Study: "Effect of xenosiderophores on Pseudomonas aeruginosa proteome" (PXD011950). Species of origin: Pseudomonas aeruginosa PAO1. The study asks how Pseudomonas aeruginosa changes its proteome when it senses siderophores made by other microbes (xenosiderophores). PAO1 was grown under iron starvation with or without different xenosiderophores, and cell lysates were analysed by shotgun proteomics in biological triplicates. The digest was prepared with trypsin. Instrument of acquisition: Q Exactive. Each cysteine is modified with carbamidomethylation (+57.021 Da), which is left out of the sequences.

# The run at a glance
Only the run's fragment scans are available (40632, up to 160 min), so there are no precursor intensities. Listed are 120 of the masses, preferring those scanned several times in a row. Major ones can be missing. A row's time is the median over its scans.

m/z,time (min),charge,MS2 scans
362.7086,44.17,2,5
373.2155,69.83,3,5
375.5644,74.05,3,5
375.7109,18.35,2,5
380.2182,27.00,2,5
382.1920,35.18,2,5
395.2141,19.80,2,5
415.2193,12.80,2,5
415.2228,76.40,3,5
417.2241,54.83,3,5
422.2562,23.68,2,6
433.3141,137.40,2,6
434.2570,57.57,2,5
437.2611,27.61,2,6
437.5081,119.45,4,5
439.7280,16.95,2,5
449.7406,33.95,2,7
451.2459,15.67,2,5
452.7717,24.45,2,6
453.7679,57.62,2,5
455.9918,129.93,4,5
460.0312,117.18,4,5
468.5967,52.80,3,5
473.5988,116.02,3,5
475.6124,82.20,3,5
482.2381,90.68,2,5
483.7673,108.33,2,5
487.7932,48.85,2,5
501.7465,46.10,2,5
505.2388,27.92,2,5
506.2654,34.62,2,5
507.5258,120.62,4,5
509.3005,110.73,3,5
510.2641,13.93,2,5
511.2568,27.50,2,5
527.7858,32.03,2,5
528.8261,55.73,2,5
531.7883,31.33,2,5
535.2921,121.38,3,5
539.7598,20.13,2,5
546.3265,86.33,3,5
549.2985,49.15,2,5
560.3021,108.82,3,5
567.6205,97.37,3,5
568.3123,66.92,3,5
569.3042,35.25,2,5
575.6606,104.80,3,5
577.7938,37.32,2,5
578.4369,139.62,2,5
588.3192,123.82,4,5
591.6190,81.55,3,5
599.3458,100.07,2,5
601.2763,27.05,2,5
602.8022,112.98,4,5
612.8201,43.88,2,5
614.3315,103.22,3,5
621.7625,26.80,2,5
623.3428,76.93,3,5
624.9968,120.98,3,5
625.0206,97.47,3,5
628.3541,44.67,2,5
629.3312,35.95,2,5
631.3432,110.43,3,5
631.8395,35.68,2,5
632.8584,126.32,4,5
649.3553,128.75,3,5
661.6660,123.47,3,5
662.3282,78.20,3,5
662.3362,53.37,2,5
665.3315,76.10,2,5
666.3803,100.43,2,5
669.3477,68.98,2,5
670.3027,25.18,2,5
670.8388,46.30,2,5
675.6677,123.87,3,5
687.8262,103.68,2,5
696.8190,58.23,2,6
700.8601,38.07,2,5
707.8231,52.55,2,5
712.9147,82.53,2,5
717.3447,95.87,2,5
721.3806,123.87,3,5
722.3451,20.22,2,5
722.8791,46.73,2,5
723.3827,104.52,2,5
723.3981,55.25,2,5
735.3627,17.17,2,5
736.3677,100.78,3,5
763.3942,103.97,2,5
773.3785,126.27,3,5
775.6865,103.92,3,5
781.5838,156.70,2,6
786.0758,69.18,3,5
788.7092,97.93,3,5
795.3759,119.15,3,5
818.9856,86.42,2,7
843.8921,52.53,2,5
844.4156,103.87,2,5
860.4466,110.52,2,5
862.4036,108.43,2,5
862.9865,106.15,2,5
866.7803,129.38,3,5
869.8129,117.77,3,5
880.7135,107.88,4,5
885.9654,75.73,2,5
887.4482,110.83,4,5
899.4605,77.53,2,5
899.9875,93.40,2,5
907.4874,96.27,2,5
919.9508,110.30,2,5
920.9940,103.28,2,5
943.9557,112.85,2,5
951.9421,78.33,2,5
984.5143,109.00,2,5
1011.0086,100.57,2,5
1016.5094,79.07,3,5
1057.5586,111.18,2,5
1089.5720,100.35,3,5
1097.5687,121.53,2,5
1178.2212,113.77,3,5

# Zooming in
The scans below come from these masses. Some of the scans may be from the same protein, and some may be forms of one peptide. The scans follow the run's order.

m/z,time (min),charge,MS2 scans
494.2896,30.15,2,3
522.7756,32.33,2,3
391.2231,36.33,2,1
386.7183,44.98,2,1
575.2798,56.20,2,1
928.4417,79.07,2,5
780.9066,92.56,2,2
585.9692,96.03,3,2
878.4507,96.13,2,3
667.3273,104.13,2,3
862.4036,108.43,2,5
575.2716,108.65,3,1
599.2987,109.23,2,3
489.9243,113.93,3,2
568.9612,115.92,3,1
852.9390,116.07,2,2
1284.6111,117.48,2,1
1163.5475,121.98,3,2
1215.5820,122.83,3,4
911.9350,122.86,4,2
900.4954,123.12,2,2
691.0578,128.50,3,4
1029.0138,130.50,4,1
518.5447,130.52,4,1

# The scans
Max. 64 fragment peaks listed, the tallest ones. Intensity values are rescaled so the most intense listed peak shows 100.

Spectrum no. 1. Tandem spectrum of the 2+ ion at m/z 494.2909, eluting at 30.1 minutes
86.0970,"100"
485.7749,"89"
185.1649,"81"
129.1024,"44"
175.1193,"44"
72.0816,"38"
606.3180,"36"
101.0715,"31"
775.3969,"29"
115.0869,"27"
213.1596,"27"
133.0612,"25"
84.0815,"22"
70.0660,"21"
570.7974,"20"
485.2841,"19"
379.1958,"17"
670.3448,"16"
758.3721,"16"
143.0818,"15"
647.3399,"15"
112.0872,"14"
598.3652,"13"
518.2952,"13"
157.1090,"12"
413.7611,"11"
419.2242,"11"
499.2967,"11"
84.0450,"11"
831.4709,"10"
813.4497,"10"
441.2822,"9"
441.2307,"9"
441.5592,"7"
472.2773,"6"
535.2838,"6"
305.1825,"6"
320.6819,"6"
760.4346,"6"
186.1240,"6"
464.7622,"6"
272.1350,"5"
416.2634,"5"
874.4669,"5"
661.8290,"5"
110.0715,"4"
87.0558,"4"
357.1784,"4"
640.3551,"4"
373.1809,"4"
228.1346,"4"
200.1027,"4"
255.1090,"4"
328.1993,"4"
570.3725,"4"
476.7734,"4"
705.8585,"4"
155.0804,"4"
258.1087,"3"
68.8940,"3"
Peptide matches:
* RASAIVTNR (prob. 0.95)
From: Phosphoenolpyruvate synthase (ppsA, Q02KR1)
Identified fragments:
  175.1193 y1
  760.4346 y7
  831.4709 y8
  499.2967 b5
  598.3652 b6
  813.4497 b8
  157.1090 y1-H2O
  272.1350 y2-NH3
  373.1809 y3-NH3
  328.1993 y6-H2O 2+
  570.3725 a6
  485.2841 prec-H2O 2+
  485.7749 prec-NH3 2+
  72.0816 V immonium
  86.0970 L/I immonium
  87.0558 N immonium
  112.0872 R-NH3 immonium

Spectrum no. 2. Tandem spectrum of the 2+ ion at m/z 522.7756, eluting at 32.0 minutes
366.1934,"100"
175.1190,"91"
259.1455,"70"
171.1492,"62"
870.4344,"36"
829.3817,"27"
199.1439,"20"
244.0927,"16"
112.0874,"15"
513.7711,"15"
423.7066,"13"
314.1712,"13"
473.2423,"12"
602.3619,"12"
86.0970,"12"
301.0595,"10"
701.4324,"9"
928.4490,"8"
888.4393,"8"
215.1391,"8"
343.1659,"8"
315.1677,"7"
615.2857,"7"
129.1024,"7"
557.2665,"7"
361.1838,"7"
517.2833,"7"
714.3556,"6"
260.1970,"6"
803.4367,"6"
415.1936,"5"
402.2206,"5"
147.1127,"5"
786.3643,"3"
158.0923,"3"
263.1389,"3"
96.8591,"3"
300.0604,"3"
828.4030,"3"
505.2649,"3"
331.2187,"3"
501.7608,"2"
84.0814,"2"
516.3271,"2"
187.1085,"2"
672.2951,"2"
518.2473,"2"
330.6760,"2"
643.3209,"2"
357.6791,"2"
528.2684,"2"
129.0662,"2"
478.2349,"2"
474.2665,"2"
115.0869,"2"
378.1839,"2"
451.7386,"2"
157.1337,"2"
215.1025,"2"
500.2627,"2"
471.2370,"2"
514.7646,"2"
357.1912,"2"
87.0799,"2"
Peptide matches:
* VVDVDRADR (prob. 0.90)
From: Phosphoenolpyruvate synthase (ppsA, Q02KR1)
Identified fragments:
  175.1190 y1
  361.1838 y3
  517.2833 y4
  259.1455 y4 2+
  366.1934 y6 2+
  423.7066 y7 2+
  473.2423 y8 2+
  199.1439 b2
  314.1712 b3
  528.2684 b5
  870.4344 b8
  158.0923 y1-NH3
  500.2627 y4-NH3
  615.2857 y5-NH3
  714.3556 y6-NH3
  357.1912 y6-H2O 2+
  357.6791 y6-NH3 2+
  828.4030 y7-H2O
  829.3817 y7-NH3
  415.1936 y7-NH3 2+
  928.4490 y8-NH3
  171.1492 a2
  513.7711 prec-H2O 2+
  187.1085 internal VD-CO
  215.1025 internal VD
  112.0874 R-NH3 immonium

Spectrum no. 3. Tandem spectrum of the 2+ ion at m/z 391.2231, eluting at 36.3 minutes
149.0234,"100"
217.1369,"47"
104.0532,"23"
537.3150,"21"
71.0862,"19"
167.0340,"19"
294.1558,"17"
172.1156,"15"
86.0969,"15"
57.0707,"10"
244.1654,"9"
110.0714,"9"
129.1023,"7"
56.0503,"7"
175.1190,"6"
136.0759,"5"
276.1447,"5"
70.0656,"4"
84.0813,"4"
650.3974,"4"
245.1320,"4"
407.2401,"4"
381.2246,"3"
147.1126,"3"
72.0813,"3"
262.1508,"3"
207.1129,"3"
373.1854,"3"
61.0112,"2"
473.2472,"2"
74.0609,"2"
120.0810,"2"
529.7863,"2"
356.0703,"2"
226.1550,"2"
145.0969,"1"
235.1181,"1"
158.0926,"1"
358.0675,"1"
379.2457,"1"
Peptide matches:
* MIGVHPK (prob. 0.99)
From: Phosphoenolpyruvate synthase (ppsA, Q02KR1)
Identified fragments:
  147.1126 y1
  244.1654 y2
  381.2246 y3
  537.3150 y5
  650.3974 y6
  245.1320 b2
  129.1023 y1-H2O
  226.1550 y2-H2O
  217.1369 a2
  294.1558 internal GVH
  407.2401 internal IGVH
  70.0656 P immonium
  72.0813 V immonium
  84.0813 K-NH3 immonium
  86.0969 L/I immonium
  104.0532 M immonium
  110.0714 H immonium

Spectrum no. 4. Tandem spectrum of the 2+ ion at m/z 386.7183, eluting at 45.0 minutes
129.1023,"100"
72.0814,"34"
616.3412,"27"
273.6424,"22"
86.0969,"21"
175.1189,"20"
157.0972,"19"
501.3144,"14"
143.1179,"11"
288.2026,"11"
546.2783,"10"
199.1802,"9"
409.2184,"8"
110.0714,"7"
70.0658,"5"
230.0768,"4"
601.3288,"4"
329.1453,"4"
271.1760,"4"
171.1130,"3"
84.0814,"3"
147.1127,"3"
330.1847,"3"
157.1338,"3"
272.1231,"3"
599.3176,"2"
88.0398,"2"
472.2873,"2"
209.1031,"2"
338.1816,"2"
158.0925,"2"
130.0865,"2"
Peptide matches:
* GVDNVIR (prob. 0.70)
From: Phosphoenolpyruvate synthase (ppsA, Q02KR1), if the peptide is right
Identified fragments:
  175.1189 y1
  288.2026 y2
  501.3144 y4
  616.3412 y5
  157.0972 b2
  272.1231 b3
  158.0925 y1-NH3
  271.1760 y2-NH3
  599.3176 y5-NH3
  129.1023 a2
  230.0768 internal DN
  329.1453 internal VDN
  72.0814 V immonium
  86.0969 L/I immonium
  88.0398 D immonium

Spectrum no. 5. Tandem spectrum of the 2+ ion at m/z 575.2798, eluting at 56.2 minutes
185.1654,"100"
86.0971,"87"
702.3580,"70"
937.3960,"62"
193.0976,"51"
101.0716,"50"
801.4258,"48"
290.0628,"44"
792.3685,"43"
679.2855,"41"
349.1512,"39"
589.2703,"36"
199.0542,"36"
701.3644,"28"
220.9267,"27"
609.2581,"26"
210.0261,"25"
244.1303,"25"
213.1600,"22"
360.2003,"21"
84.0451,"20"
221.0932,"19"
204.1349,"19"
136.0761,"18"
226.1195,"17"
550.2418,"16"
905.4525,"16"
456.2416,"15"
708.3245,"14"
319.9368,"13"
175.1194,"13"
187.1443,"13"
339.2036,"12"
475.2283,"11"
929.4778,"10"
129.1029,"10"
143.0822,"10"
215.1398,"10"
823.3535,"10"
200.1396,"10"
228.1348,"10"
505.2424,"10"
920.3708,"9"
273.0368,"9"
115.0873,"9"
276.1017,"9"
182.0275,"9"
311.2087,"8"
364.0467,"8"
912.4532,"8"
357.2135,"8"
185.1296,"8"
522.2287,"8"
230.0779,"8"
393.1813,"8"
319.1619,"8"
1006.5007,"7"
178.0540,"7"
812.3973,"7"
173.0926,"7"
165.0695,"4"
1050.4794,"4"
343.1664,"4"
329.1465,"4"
Peptide matches:
* VINDVSEMDK (prob. 0.90)
From: Phosphoenolpyruvate synthase (ppsA, Q02KR1)
Identified fragments:
  393.1813 y3
  522.2287 y4
  609.2581 y5
  708.3245 y6
  823.3535 y7
  937.3960 y8
  1050.4794 y9
  213.1600 b2
  129.1029 y1-H2O
  244.1303 y2-H2O
  920.3708 y8-NH3
  185.1654 a2
  329.1465 internal NDV
  84.0451 E-H2O immonium
  86.0971 L/I immonium
Another precursor seems to contribute: AATLLETCNR (2+, m/z 574.79): b2 143.0822, y1 175.1194, b4 357.2135, y4 550.2418, y5 679.2855, y6 792.3685, y7 905.4525, y8 1006.5007

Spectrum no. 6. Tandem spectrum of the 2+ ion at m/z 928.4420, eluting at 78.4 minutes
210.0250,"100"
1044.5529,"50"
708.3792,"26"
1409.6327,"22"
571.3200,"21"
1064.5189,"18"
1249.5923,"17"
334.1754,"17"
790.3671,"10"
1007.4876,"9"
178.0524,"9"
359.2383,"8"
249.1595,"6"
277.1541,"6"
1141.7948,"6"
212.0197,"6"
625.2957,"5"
Peptide matches:
* YIGICGQGPSDHPDLAR (prob. 0.99)
From: Phosphoenolpyruvate synthase (ppsA, Q02KR1)
Identified fragments:
  359.2383 y3
  571.3200 y5
  708.3792 y6
  1007.4876 y9
  1064.5189 y10
  1249.5923 y12
  625.2957 y12 2+
  1409.6327 y13
  790.3671 y15 2+
  277.1541 b2
  334.1754 b3
  249.1595 a2

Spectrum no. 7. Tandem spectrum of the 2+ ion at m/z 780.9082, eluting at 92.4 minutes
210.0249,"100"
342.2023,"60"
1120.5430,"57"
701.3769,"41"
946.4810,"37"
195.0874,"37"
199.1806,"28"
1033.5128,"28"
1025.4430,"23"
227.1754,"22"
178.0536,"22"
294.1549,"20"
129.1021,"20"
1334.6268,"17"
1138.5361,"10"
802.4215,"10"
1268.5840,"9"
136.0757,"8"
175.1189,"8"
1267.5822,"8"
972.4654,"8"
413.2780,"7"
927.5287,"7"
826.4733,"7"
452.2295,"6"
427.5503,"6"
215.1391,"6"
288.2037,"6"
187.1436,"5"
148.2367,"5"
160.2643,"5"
Peptide matches:
* LLDVSSGSTPGGMLAR (prob. 0.99)
From: Endolytic murein transglycosylase (mltG, Q9HZN7)
Identified fragments:
  175.1189 y1
  701.3769 y7
  802.4215 y8
  946.4810 y10
  1033.5128 y11
  1120.5430 y12
  1334.6268 y14
  227.1754 b2
  342.2023 b3
  199.1806 a2

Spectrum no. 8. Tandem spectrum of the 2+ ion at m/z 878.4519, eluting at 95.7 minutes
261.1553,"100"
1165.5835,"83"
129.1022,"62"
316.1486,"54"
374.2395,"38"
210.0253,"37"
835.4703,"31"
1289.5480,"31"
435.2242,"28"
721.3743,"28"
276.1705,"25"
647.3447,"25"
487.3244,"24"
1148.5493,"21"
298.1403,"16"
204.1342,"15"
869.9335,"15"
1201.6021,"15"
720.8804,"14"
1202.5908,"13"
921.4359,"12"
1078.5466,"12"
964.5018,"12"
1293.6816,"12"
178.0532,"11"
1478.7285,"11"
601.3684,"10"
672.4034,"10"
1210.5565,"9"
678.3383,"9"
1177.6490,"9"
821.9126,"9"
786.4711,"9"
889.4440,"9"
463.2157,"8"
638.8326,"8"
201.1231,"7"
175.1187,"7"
Peptide matches:
* LSDFKSNEYANLIGGK (prob. 0.99)
From: Phosphoenolpyruvate synthase (ppsA, Q02KR1)
Identified fragments:
  204.1342 y2
  261.1553 y3
  374.2395 y4
  487.3244 y5
  601.3684 y6
  672.4034 y7
  835.4703 y8
  964.5018 y9
  1078.5466 y10
  1165.5835 y11
  1293.6816 y12
  647.3447 y12 2+
  720.8804 y13 2+
  821.9126 y15 2+
  201.1231 b2
  316.1486 b3
  463.2157 b4
  678.3383 b6
  921.4359 b8
  129.1022 y1-H2O
  1148.5493 y11-NH3
  638.8326 y12-NH3 2+
  298.1403 b3-H2O
  1478.7285 b13-NH3
  435.2242 a4
  869.9335 prec-NH3 2+
  276.1705 internal FK

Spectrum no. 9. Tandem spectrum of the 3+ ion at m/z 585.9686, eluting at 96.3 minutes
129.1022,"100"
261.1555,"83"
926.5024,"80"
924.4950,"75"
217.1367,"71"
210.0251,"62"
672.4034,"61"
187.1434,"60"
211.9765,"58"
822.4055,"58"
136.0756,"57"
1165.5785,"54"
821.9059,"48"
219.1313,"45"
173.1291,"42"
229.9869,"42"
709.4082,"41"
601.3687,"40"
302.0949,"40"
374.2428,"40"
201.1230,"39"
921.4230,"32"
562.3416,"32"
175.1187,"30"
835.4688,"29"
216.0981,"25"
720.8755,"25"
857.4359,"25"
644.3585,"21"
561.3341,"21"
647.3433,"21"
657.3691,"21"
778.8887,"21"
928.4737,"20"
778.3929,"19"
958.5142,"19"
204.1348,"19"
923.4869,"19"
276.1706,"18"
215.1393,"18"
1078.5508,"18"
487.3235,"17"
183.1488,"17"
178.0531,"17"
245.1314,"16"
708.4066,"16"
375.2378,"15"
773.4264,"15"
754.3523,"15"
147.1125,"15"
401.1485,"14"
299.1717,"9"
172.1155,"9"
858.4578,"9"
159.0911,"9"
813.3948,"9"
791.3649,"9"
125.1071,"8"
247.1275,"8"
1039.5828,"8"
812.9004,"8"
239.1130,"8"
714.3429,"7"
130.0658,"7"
The same neutral mass as scan 8, in a different charge state. Recurring here: that scan's y6, y7, y8, y10, y11, y12 2+, y13 2+ and y15 2+.
Peptide matches:
* LSDFKSNEYANLIGGK (prob. 0.99)
From: Phosphoenolpyruvate synthase (ppsA, Q02KR1)
Identified fragments:
  147.1125 y1
  204.1348 y2
  261.1555 y3
  374.2428 y4
  487.3235 y5
  601.3687 y6
  672.4034 y7
  835.4688 y8
  1078.5508 y10
  1165.5785 y11
  647.3433 y12 2+
  720.8755 y13 2+
  778.3929 y14 2+
  821.9059 y15 2+
  201.1230 b2
  921.4230 b8
  129.1022 y1-H2O
  812.9004 y15-H2O 2+
  813.3948 y15-NH3 2+
  173.1291 a2
  299.1717 internal ANL
  136.0756 Y immonium
  778.8887 y14 2+ isotope
  822.4055 y15 2+ isotope

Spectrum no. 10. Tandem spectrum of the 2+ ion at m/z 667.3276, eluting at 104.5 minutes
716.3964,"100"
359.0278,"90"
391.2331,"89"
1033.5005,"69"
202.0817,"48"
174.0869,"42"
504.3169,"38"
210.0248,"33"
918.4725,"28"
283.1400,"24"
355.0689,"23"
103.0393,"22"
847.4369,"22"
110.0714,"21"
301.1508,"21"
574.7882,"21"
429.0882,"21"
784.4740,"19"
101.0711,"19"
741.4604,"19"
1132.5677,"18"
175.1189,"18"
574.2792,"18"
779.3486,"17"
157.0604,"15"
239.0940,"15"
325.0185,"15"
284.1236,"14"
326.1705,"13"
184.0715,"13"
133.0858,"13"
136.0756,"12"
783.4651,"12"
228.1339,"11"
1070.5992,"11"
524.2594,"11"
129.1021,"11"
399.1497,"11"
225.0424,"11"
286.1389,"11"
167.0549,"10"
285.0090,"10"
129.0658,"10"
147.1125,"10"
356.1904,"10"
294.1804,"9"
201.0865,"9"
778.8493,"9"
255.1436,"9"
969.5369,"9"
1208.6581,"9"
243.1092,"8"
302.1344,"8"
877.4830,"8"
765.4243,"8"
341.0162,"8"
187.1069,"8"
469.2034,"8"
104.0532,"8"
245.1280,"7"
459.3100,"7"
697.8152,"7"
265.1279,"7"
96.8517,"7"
Peptide matches:
* NSVDAMPDLPFK (prob. 0.99)
From: Phosphoenolpyruvate synthase (ppsA, Q02KR1)
Identified fragments:
  147.1125 y1
  294.1804 y2
  391.2331 y3
  504.3169 y4
  716.3964 y6
  847.4369 y7
  918.4725 y8
  1033.5005 y9
  1132.5677 y10
  202.0817 b2
  301.1508 b3
  129.1021 y1-H2O
  184.0715 b2-H2O
  283.1400 b3-H2O
  284.1236 b3-NH3
  399.1497 b4-NH3
  469.2034 b5-H2O
  174.0869 a2
  187.1069 internal SV
  245.1280 internal PF
  286.1389 internal VDA
  302.1344 internal SVD
  326.1705 internal PDL
  104.0532 M immonium

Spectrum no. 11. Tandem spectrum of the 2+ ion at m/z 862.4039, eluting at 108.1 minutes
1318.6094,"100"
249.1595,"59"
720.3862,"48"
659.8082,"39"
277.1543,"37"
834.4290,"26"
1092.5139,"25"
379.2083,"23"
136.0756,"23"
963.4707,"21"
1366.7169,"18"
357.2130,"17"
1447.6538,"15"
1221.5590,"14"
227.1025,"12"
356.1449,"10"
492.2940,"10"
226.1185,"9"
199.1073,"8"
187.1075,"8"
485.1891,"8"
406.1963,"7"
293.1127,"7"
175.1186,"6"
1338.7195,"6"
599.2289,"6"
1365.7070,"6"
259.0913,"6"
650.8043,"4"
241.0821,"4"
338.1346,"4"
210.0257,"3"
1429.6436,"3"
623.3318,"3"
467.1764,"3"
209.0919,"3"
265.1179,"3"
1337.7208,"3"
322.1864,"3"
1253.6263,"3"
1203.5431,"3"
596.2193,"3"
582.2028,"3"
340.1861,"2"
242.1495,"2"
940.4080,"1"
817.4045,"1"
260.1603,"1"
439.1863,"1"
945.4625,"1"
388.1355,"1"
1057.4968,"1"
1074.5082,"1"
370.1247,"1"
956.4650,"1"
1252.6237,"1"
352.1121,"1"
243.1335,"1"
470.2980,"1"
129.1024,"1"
Peptide matches:
* LYEPEEENPMLGFR (prob. 0.99)
From: Phosphoenolpyruvate synthase (ppsA, Q02KR1)
Identified fragments:
  175.1186 y1
  322.1864 y2
  379.2083 y3
  492.2940 y4
  623.3318 y5
  720.3862 y6
  834.4290 y7
  963.4707 y8
  1092.5139 y9
  1221.5590 y10
  1318.6094 y11
  659.8082 y11 2+
  1447.6538 y12
  277.1543 b2
  406.1963 b3
  817.4045 y7-NH3
  945.4625 y8-H2O
  1074.5082 y9-H2O
  1203.5431 y10-H2O
  650.8043 y11-H2O 2+
  1429.6436 y12-H2O
  249.1595 a2
  199.1073 internal EP-CO
  209.0919 internal EP-H2O
  227.1025 internal EP
  241.0821 internal EE-H2O
  259.0913 internal EE
  265.1179 internal YE-CO
  293.1127 internal YE
  338.1346 internal EPE-H2O
  356.1449 internal EPE
  370.1247 internal EEE-H2O
  388.1355 internal EEE
  485.1891 internal EPEE
  599.2289 internal PEEEN
  136.0756 Y immonium

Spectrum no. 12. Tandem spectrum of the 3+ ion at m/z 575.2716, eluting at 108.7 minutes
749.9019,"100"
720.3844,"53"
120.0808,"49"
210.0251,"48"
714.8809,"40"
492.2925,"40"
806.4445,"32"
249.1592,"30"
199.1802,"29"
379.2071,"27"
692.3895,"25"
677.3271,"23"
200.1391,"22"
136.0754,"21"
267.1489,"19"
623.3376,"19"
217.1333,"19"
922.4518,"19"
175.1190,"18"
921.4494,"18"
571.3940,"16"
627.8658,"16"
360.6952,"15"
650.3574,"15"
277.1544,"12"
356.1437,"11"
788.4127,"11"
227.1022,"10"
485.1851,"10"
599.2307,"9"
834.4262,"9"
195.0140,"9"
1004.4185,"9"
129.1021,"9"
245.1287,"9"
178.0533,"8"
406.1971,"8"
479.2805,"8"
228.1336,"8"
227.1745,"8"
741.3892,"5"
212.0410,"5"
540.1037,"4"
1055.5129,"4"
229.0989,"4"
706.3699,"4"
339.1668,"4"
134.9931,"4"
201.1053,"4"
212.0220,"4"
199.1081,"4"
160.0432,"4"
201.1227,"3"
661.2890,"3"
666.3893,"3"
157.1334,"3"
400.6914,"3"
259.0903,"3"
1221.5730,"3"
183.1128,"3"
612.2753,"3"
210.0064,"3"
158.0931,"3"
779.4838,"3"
The same neutral mass as scan 11, in a different charge state. Shared peaks include that scan's b2, b3, y1, y3, y4, y5, y6 and y7.
Peptide matches:
* LYEPEEENPMLGFR (prob. 0.99)
From: Phosphoenolpyruvate synthase (ppsA, Q02KR1)
Identified fragments:
  175.1190 y1
  379.2071 y3
  492.2925 y4
  623.3376 y5
  720.3844 y6
  360.6952 y6 2+
  834.4262 y7
  277.1544 b2
  406.1971 b3
  1004.4185 b8
  158.0931 y1-NH3
  249.1592 a2
  356.1437 internal EPE
  485.1851 internal EPEE
  599.2307 internal PEEEN
  120.0808 F immonium
  136.0754 Y immonium

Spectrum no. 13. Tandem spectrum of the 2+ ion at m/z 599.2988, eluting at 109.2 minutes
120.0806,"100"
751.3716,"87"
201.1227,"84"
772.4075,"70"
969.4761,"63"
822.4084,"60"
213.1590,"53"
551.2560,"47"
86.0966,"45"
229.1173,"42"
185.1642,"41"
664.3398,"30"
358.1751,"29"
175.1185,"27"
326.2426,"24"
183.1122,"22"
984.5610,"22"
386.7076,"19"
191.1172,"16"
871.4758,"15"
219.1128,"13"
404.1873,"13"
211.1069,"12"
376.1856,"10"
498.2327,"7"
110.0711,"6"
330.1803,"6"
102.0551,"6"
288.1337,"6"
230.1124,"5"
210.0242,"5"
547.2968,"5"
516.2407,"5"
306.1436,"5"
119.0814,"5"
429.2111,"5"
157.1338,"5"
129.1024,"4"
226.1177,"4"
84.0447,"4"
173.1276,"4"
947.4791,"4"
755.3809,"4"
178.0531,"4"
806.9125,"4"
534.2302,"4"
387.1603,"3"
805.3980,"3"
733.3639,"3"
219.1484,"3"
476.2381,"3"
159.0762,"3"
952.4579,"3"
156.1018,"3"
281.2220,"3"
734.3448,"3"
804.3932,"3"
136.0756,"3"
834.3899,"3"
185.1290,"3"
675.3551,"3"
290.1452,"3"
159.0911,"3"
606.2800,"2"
Peptide matches:
* EVFASLFNDR (prob. 0.99)
From: Phosphoenolpyruvate synthase (ppsA, Q02KR1)
Identified fragments:
  175.1185 y1
  290.1452 y2
  404.1873 y3
  551.2560 y4
  664.3398 y5
  751.3716 y6
  822.4084 y7
  969.4761 y8
  229.1173 b2
  376.1856 b3
  387.1603 y3-NH3
  534.2302 y4-NH3
  733.3639 y6-H2O
  734.3448 y6-NH3
  804.3932 y7-H2O
  952.4579 y8-NH3
  476.2381 y8-H2O 2+
  211.1069 b2-H2O
  358.1751 b3-H2O
  429.2111 b4-H2O
  516.2407 b5-H2O
  102.0551 a1
  201.1227 a2
  159.0762 internal AS
  191.1172 internal FA-CO
  219.1128 internal FA
  288.1337 internal FAS-H2O
  306.1436 internal FAS
  84.0447 E-H2O immonium
  86.0966 L/I immonium
  120.0806 F immonium
Another precursor seems to contribute: LVIVPQWVSR (2+, m/z 598.86): b2 213.1590, b3 326.2426, y4 547.2968, y5 675.3551, y6 772.4075, y7 871.4758, y8 984.5610

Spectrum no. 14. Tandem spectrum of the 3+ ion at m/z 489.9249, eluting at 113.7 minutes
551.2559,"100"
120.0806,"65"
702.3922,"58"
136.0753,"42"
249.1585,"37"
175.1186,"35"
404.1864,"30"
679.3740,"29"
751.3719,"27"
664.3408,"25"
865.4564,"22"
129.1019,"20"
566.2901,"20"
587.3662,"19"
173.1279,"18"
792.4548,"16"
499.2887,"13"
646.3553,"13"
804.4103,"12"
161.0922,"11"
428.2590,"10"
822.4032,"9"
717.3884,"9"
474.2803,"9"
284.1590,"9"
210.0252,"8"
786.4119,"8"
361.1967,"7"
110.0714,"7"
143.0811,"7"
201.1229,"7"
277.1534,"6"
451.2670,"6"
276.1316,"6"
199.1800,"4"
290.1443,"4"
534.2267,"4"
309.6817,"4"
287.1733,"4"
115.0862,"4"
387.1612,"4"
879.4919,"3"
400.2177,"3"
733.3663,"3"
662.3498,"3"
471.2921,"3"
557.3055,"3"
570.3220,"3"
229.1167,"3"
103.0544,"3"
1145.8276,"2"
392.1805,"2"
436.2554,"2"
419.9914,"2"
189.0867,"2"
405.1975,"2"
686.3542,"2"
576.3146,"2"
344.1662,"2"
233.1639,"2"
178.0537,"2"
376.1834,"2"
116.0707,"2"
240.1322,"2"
Against scan 13, the neutral mass is about 270.17 Da heavier. Recurring here: that scan's y1, y2, y3, y4, y5, y6 and y7. Moved by the same mass: scan 13's b2 to 499.2887 (b5 here), b3 to 646.3553 (b6 here).
Peptide matches:
* AAKEVFASLFNDR (prob. 0.99)
From: Phosphoenolpyruvate synthase (ppsA, Q02KR1)
Identified fragments:
  175.1186 y1
  290.1443 y2
  404.1864 y3
  551.2559 y4
  276.1316 y4 2+
  664.3408 y5
  751.3719 y6
  376.1834 y6 2+
  822.4032 y7
  143.0811 b2
  400.2177 b4
  499.2887 b5
  646.3553 b6
  717.3884 b7
  387.1612 y3-NH3
  534.2267 y4-NH3
  733.3663 y6-H2O
  786.4119 b8-H2O
  115.0862 a2
  471.2921 a5
  173.1279 internal SL-CO
  201.1229 internal SL
  229.1167 internal EV
  120.0806 F immonium

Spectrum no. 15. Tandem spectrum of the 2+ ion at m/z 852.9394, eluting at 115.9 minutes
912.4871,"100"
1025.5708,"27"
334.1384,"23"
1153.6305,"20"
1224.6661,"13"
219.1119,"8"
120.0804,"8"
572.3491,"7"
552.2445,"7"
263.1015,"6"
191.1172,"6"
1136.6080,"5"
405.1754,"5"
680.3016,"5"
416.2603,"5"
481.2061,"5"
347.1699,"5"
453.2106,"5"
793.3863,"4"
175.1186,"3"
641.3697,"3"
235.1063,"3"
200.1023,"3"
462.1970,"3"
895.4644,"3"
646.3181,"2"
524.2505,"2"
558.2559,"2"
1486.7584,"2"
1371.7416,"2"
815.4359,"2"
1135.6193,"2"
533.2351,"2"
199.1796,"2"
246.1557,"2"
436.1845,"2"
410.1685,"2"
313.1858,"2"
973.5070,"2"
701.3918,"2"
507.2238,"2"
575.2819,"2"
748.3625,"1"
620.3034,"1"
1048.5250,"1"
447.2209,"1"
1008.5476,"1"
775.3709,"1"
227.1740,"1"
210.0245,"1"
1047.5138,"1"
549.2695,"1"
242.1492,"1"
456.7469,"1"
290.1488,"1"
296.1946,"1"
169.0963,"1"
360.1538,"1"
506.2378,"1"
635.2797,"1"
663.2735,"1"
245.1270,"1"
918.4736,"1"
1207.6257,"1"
Peptide matches:
* AFDFAQLPNEGVGLAR (prob. 0.99)
From: Phosphoenolpyruvate synthase (ppsA, Q02KR1)
Identified fragments:
  175.1186 y1
  246.1557 y2
  416.2603 y4
  572.3491 y6
  701.3918 y7
  815.4359 y8
  912.4871 y9
  456.7469 y9 2+
  1025.5708 y10
  1153.6305 y11
  1224.6661 y12
  1371.7416 y13
  1486.7584 y14
  219.1119 b2
  334.1384 b3
  481.2061 b4
  552.2445 b5
  680.3016 b6
  793.3863 b7
  895.4644 y9-NH3
  1008.5476 y10-NH3
  1135.6193 y11-H2O
  1136.6080 y11-NH3
  663.2735 b6-NH3
  775.3709 b7-H2O
  191.1172 a2
  453.2106 a4
  524.2505 a5
  200.1023 internal AQ
  235.1063 internal FD-CO
  242.1492 internal QL
  263.1015 internal FD
  313.1858 internal AQL
  347.1699 internal FAQ
  410.1685 internal FDF
  462.1970 internal DFAQ
  120.0804 F immonium

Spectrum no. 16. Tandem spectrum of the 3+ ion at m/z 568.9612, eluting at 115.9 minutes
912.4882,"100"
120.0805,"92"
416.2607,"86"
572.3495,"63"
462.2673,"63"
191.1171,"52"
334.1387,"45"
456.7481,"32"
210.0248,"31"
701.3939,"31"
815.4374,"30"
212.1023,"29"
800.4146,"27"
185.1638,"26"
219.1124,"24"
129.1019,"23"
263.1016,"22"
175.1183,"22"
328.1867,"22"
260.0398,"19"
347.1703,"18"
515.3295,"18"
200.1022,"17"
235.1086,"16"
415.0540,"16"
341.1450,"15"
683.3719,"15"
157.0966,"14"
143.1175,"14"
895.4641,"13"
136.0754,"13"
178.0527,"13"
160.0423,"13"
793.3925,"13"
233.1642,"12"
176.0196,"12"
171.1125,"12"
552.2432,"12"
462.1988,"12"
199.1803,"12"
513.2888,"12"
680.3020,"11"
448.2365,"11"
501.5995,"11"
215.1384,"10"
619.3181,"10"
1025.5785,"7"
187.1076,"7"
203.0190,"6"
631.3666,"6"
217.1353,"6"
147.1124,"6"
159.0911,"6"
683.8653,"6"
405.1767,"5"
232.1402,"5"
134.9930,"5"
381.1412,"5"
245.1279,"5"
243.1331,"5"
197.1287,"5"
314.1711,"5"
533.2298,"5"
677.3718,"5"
Same neutral mass as scan 15, in a different charge state and at about the same time. Recurring here: that scan's y1, y4, y6, y7, y8, y9, y9 2+ and y10.
Peptide matches:
* AFDFAQLPNEGVGLAR (prob. 0.99)
From: Phosphoenolpyruvate synthase (ppsA, Q02KR1)
Identified fragments:
  175.1183 y1
  416.2607 y4
  515.3295 y5
  572.3495 y6
  701.3939 y7
  815.4374 y8
  912.4882 y9
  456.7481 y9 2+
  1025.5785 y10
  513.2888 y10 2+
  219.1124 b2
  334.1387 b3
  552.2432 b5
  680.3020 b6
  793.3925 b7
  895.4641 y9-NH3
  448.2365 y9-NH3 2+
  677.3718 y13-H2O 2+
  191.1171 a2
  129.1019 internal GV-CO
  143.1175 internal GL-CO
  157.0966 internal GV
  171.1125 internal GL
  200.1022 internal AQ
  212.1023 internal PN
  235.1086 internal FD-CO
  263.1016 internal FD
  341.1450 internal PNE
  347.1703 internal FAQ
  462.1988 internal DFAQ
  120.0805 F immonium

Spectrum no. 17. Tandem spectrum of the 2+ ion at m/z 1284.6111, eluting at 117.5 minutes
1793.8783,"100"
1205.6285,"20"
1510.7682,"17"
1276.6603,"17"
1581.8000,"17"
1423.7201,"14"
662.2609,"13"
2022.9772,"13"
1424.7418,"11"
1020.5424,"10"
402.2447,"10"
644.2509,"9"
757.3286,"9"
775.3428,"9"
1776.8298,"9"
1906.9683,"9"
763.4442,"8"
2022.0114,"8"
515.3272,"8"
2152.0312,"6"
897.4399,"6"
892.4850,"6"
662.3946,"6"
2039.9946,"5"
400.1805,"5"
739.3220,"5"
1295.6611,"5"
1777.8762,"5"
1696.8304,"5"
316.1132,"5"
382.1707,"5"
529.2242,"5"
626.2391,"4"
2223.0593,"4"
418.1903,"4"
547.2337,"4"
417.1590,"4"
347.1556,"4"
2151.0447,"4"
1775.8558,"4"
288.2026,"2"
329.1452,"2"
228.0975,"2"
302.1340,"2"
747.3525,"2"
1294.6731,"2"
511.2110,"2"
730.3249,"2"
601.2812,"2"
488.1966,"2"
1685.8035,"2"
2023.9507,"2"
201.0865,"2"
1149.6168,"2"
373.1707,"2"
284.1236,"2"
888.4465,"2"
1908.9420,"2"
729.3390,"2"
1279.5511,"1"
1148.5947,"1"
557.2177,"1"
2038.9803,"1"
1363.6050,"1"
Peptide matches:
* SSATAEDLPDASFAGQQETFLNIR (prob. 0.99)
From: Phosphoenolpyruvate synthase (ppsA, Q02KR1)
Identified fragments:
  288.2026 y2
  402.2447 y3
  515.3272 y4
  662.3946 y5
  763.4442 y6
  892.4850 y7
  1020.5424 y8
  1148.5947 y9
  1205.6285 y10
  1276.6603 y11
  1423.7201 y12
  1510.7682 y13
  1581.8000 y14
  1696.8304 y15
  1793.8783 y16
  897.4399 y16 2+
  1906.9683 y17
  2022.0114 y18
  2151.0447 y19
  347.1556 b4
  418.1903 b5
  547.2337 b6
  662.2609 b7
  775.3428 b8
  1363.6050 b14
  1775.8558 y16-H2O
  1776.8298 y16-NH3
  888.4465 y16-H2O 2+
  228.0975 b3-H2O
  329.1452 b4-H2O
  400.1805 b5-H2O
  529.2242 b6-H2O
  644.2509 b7-H2O
  757.3286 b8-H2O
  747.3525 a8
  201.0865 internal AE
  284.1236 internal PDA
  302.1340 internal TAE
  316.1132 internal AED
  373.1707 internal ATAE
  417.1590 internal TAED
  2152.0312 y19 isotope

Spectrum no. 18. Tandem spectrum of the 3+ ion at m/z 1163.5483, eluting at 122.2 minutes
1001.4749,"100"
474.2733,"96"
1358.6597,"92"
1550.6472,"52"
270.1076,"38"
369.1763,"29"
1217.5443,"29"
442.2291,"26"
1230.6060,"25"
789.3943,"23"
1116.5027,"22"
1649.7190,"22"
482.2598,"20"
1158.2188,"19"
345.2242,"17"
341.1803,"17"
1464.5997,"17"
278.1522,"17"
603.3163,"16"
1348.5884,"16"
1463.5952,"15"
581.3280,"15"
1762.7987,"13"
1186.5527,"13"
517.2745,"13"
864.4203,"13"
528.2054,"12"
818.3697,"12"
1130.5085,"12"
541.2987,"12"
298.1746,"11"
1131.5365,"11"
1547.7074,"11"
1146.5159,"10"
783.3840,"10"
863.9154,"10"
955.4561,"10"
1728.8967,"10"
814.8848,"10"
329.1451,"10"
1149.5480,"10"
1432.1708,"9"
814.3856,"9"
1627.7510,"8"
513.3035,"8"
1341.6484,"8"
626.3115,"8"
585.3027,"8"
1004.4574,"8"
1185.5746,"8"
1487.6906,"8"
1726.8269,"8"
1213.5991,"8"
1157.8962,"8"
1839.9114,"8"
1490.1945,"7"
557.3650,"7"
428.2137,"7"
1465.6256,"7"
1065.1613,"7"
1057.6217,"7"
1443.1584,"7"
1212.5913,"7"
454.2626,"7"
Peptide matches:
* VINDVSEMDKVQPGDVLVSDMTDPDWEPVMK (prob. 0.99)
From: Phosphoenolpyruvate synthase (ppsA, Q02KR1)
Identified fragments:
  278.1522 y2
  474.2733 y4
  603.3163 y5
  789.3943 y6
  1001.4749 y8
  1116.5027 y9
  1217.5443 y10
  1348.5884 y11
  1550.6472 y13
  1649.7190 y14
  1762.7987 y15
  442.2291 b4
  541.2987 b5
  1131.5365 b10
  1230.6060 b11
  1358.6597 b12
  1627.7510 b15
  814.3856 b15 2+
  1726.8269 b16
  863.9154 b16 2+
  1839.9114 b17
  585.3027 y5-H2O
  1212.5913 b11-H2O
  1547.7074 b28-H2O 2+
  513.3035 a5
  270.1076 internal PGD
  329.1451 internal NDV
  369.1763 internal PGDV
  482.2598 internal PGDVL
  528.2054 internal PDWE
  581.3280 internal PGDVLV
  814.8848 b15 2+ isotope
  864.4203 b16 2+ isotope
  1213.5991 b11-H2O isotope

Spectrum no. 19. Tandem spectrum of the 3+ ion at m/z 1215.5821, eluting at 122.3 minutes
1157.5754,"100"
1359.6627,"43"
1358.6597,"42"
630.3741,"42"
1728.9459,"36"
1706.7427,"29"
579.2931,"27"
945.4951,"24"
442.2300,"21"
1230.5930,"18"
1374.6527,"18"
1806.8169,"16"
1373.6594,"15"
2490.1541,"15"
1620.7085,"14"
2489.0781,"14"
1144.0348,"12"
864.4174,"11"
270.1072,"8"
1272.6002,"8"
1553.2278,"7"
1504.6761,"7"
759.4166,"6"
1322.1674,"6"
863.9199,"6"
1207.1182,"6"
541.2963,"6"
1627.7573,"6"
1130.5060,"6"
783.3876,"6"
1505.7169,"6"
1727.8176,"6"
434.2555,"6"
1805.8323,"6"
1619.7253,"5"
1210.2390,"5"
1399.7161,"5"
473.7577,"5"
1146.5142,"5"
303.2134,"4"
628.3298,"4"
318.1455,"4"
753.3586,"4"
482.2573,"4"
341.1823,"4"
Relative to scan 18, this peptide measures about 156.10 Da heavier. Recurring here: that scan's b4, b5, b11, b12, b15 and b16 2+. Moved by the same mass: that scan's y2 to 434.2555 (y3 here), y4 to 630.3741 (y5 here), y5 to 759.4166 (y6 here), y6 to 945.4951 (y7 here), y8 to 1157.5754 (y9 here).
Peptide matches:
* VINDVSEMDKVQPGDVLVSDMTDPDWEPVMKR (prob. 0.99)
From: Phosphoenolpyruvate synthase (ppsA, Q02KR1)
Identified fragments:
  303.2134 y2
  434.2555 y3
  630.3741 y5
  759.4166 y6
  945.4951 y7
  1157.5754 y9
  579.2931 y9 2+
  1272.6002 y10
  1373.6594 y11
  1504.6761 y12
  1619.7253 y13
  1706.7427 y14
  1805.8323 y15
  1144.0348 y20 2+
  442.2300 b4
  541.2963 b5
  628.3298 b6
  1230.5930 b11
  1358.6597 b12
  1627.7573 b15
  863.9199 b16 2+
  270.1072 internal PGD
  482.2573 internal PGDVL
  864.4174 b16 2+ isotope
  1359.6627 b12 isotope
  1374.6527 y11 isotope

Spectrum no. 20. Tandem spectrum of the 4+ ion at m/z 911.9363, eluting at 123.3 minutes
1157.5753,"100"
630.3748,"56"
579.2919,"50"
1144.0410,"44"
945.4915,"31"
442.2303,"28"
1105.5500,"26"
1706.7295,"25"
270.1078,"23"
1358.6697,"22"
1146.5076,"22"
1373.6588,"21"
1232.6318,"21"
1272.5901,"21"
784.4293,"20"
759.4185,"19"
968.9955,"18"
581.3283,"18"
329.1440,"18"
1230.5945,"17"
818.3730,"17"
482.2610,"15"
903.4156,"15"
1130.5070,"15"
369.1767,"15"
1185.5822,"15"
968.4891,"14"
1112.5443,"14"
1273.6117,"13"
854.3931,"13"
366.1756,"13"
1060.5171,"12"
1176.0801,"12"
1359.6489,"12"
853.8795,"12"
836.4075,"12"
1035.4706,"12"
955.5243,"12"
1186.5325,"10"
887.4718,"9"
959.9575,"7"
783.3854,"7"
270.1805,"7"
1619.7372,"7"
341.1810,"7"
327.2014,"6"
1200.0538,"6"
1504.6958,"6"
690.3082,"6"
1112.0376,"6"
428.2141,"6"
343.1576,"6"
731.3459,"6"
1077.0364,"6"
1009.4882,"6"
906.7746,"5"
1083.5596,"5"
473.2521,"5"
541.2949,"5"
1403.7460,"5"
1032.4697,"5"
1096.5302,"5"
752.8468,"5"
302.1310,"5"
Same neutral mass as scan 19, at another charge. The peaks in common include that scan's y9, y9 2+, y10, y11, y12, y13, y14 and y20 2+.
Peptide matches:
* VINDVSEMDKVQPGDVLVSDMTDPDWEPVMKR (prob. 0.99)
From: Phosphoenolpyruvate synthase (ppsA, Q02KR1)
Identified fragments:
  630.3748 y5
  759.4185 y6
  945.4915 y7
  473.2521 y7 2+
  1060.5171 y8
  1157.5753 y9
  579.2919 y9 2+
  1272.5901 y10
  1373.6588 y11
  1504.6958 y12
  752.8468 y12 2+
  1619.7372 y13
  1706.7295 y14
  853.8795 y14 2+
  903.4156 y15 2+
  959.9575 y16 2+
  1009.4882 y17 2+
  1144.0410 y20 2+
  1035.4706 y27 3+
  327.2014 b3
  442.2303 b4
  541.2949 b5
  1230.5945 b11
  1358.6697 b12
  270.1078 internal PGD
  329.1440 internal NDV
  369.1767 internal PGDV
  482.2610 internal PGDVL
  581.3283 internal PGDVLV

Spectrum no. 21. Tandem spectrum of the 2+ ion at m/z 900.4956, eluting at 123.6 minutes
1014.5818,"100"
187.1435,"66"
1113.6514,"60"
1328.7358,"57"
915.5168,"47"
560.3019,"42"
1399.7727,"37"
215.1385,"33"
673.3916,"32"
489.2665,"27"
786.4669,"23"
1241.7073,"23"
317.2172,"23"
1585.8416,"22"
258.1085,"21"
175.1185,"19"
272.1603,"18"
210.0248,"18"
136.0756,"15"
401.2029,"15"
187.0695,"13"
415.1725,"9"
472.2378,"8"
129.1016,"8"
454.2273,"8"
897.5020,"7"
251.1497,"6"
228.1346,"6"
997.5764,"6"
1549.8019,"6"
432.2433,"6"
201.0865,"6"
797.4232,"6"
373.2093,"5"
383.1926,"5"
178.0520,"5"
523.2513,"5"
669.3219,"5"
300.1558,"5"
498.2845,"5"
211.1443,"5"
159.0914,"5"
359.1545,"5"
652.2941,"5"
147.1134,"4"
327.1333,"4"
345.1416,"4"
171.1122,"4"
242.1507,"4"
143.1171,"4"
Peptide matches:
* TLGEASQVVELLAGN(deam)GLK (prob. 0.99)
From: Phosphoenolpyruvate synthase (ppsA, Q02KR1)
Identified fragments:
  147.1134 y1
  317.2172 y3
  432.2433 y4
  489.2665 y5
  560.3019 y6
  673.3916 y7
  786.4669 y8
  915.5168 y9
  1014.5818 y10
  1113.6514 y11
  1241.7073 y12
  1328.7358 y13
  1399.7727 y14
  1585.8416 y16
  215.1385 b2
  272.1603 b3
  401.2029 b4
  472.2378 b5
  129.1016 y1-H2O
  897.5020 y9-H2O
  383.1926 b4-H2O
  454.2273 b5-H2O
  669.3219 b7-H2O
  187.1435 a2
  373.2093 a4
  143.1171 internal LG-CO
  171.1122 internal LG
  187.0695 internal GE
  201.0865 internal EA
  228.1346 internal QV
  242.1507 internal LAG
  258.1085 internal GEA
  300.1558 internal LGE
  345.1416 internal GEAS

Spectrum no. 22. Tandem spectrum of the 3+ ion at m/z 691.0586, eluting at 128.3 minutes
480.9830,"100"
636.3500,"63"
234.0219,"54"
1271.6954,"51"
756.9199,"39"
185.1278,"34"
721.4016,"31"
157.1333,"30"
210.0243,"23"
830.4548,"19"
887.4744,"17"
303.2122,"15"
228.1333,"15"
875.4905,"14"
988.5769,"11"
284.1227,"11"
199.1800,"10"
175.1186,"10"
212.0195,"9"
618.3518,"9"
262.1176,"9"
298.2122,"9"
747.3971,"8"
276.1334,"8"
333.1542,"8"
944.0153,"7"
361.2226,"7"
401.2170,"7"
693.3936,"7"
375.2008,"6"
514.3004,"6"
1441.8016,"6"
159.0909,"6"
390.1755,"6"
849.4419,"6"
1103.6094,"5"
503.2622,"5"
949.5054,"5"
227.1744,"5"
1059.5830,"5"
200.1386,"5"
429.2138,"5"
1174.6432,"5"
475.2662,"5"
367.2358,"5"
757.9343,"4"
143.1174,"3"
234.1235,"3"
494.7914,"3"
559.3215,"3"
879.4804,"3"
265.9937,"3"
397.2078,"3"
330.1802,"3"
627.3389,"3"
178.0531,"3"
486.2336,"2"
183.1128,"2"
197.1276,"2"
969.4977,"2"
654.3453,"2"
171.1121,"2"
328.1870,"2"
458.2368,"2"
Peptide matches:
* ALLNFAGLPADIKESVEKR (prob. 0.99)
From: Phosphoenolpyruvate synthase (ppsA, Q02KR1)
Identified fragments:
  175.1186 y1
  303.2122 y2
  618.3518 y5
  747.3971 y6
  875.4905 y7
  988.5769 y8
  494.7914 y8 2+
  1103.6094 y9
  1174.6432 y10
  1271.6954 y11
  636.3500 y11 2+
  1441.8016 y13
  721.4016 y13 2+
  756.9199 y14 2+
  830.4548 y15 2+
  887.4744 y16 2+
  944.0153 y17 2+
  185.1278 b2
  298.2122 b3
  559.3215 b5
  514.3004 y4-NH3
  627.3389 y11-H2O 2+
  157.1333 a2
  143.1174 internal GL-CO
  171.1121 internal GL
  199.1800 internal LL-CO
  200.1386 internal LN-CO
  227.1744 internal LL
  228.1333 internal LN
  234.1235 internal NF-CO
  262.1176 internal NF
  276.1334 internal FAG
  284.1227 internal PAD
  333.1542 internal NFA
  375.2008 internal LNF
  390.1755 internal NFAG
  397.2078 internal LPAD
  654.3453 internal PADIKE

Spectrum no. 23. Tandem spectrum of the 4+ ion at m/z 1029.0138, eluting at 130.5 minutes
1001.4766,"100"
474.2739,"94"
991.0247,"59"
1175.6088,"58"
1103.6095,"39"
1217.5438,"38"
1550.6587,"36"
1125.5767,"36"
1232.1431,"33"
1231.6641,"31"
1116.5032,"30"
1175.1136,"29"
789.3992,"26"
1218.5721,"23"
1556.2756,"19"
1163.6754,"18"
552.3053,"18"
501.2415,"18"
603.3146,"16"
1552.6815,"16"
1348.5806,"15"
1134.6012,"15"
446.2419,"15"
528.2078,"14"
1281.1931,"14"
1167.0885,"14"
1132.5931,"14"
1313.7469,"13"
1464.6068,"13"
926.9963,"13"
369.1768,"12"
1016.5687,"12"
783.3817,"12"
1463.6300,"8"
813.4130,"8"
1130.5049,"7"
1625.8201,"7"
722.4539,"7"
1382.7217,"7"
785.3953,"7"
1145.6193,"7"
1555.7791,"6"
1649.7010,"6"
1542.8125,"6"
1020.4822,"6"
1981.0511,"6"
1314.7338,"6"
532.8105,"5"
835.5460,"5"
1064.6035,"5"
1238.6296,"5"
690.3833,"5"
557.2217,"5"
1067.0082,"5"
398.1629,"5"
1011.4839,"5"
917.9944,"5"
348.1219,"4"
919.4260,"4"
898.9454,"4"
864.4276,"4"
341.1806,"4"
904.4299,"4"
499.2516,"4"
Peptide matches:
* IGAGPVKVINDVSEMDKVQPGDVLVSDMTDPDWEPVMK selected as M+2 (prob. 0.99)
From: Phosphoenolpyruvate synthase (ppsA, Q02KR1)
Identified fragments:
  474.2739 y4
  603.3146 y5
  789.3992 y6
  904.4299 y7
  1001.4766 y8
  501.2415 y8 2+
  1116.5032 y9
  1217.5438 y10
  1348.5806 y11
  1463.6300 y12
  1550.6587 y13
  1649.7010 y14
  1130.5049 y30 3+
  722.4539 b8
  835.5460 b9
  1064.6035 b11
  532.8105 b11 2+
  1163.6754 b12
  690.3833 b14 2+
  1625.8201 b16
  813.4130 b16 2+
  926.9963 b18 2+
  1981.0511 b19
  991.0247 b19 2+
  1125.5767 b22 2+
  1175.1136 b23 2+
  1231.6641 b24 2+
  1281.1931 b25 2+
  1555.7791 b30 2+
  917.9944 b18-H2O 2+
  348.1219 internal SEM
  369.1768 internal PGDV
  528.2078 internal PDWE
  1175.6088 b23 2+ isotope
  1556.2756 b30 2+ isotope

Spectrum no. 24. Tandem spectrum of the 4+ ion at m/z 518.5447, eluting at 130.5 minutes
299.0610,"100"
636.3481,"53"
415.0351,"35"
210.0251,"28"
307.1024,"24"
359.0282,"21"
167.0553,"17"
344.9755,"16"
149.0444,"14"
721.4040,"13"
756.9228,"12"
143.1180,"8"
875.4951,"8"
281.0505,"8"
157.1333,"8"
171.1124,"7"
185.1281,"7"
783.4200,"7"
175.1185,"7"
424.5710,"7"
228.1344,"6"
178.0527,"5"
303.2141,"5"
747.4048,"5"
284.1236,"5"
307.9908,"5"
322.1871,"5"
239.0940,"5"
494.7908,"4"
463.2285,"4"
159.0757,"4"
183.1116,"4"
The same neutral mass as scan 22, in a different charge state, but 2 min later. The peaks in common include that scan's y1, y2, y6, y7, y8 2+, y11 2+, y13 2+ and y14 2+.
Peptide matches:
* ALLNFAGLPADIKESVEKR (prob. 0.99)
From: Phosphoenolpyruvate synthase (ppsA, Q02KR1)
Identified fragments:
  175.1185 y1
  303.2141 y2
  747.4048 y6
  875.4951 y7
  494.7908 y8 2+
  636.3481 y11 2+
  424.5710 y11 3+
  721.4040 y13 2+
  756.9228 y14 2+
  185.1281 b2
  157.1333 a2
  284.1236 internal PAD

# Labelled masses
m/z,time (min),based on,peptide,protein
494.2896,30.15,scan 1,RASAIVTNR,ppsA
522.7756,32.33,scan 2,VVDVDRADR,ppsA
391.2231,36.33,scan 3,MIGVHPK,ppsA
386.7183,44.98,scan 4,GVDNVIR (uncertain),"ppsA, if the peptide is right"
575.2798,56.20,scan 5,VINDVSEMDK,ppsA
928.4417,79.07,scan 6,YIGICGQGPSDHPDLAR,ppsA
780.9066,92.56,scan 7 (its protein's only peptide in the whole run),LLDVSSGSTPGGMLAR,mltG (rests on one peptide)
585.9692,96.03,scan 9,LSDFKSNEYANLIGGK,ppsA
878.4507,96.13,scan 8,LSDFKSNEYANLIGGK,ppsA
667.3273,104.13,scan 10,NSVDAMPDLPFK,ppsA
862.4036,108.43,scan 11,LYEPEEENPMLGFR,ppsA
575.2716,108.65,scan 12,LYEPEEENPMLGFR,ppsA
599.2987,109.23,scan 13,EVFASLFNDR,ppsA
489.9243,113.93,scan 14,AAKEVFASLFNDR,ppsA
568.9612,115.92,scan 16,AFDFAQLPNEGVGLAR,ppsA
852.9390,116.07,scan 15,AFDFAQLPNEGVGLAR,ppsA
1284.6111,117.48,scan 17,SSATAEDLPDASFAGQQETFLNIR,ppsA
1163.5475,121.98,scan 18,VINDVSEMDKVQPGDVLVSDMTDPDWEPVMK,ppsA
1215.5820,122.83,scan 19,VINDVSEMDKVQPGDVLVSDMTDPDWEPVMKR,ppsA
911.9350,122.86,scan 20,VINDVSEMDKVQPGDVLVSDMTDPDWEPVMKR,ppsA
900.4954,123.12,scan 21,TLGEASQVVELLAGN(deam)GLK,ppsA
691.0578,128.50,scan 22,ALLNFAGLPADIKESVEKR,ppsA
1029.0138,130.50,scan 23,IGAGPVKVINDVSEMDKVQPGDVLVSDMTDPDWEPVMK selected as M+2,ppsA
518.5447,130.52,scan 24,ALLNFAGLPADIKESVEKR,ppsA

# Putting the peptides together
- Scans 1, 2, 3, 5, 6, 8, 9, 10, 11, 12, 13, 14, 15, 16, 17, 18, 19, 20, 21, 22, 23 and 24: 17 peptides of Phosphoenolpyruvate synthase (ppsA, Q02KR1). These scans cover residues 123-146, 154-166, 276-284, 366-412, 471-482, 493-508, 516-541, 576-605, 647-664 and 744-760 of its 791 residues. Scan 4 may belong here too.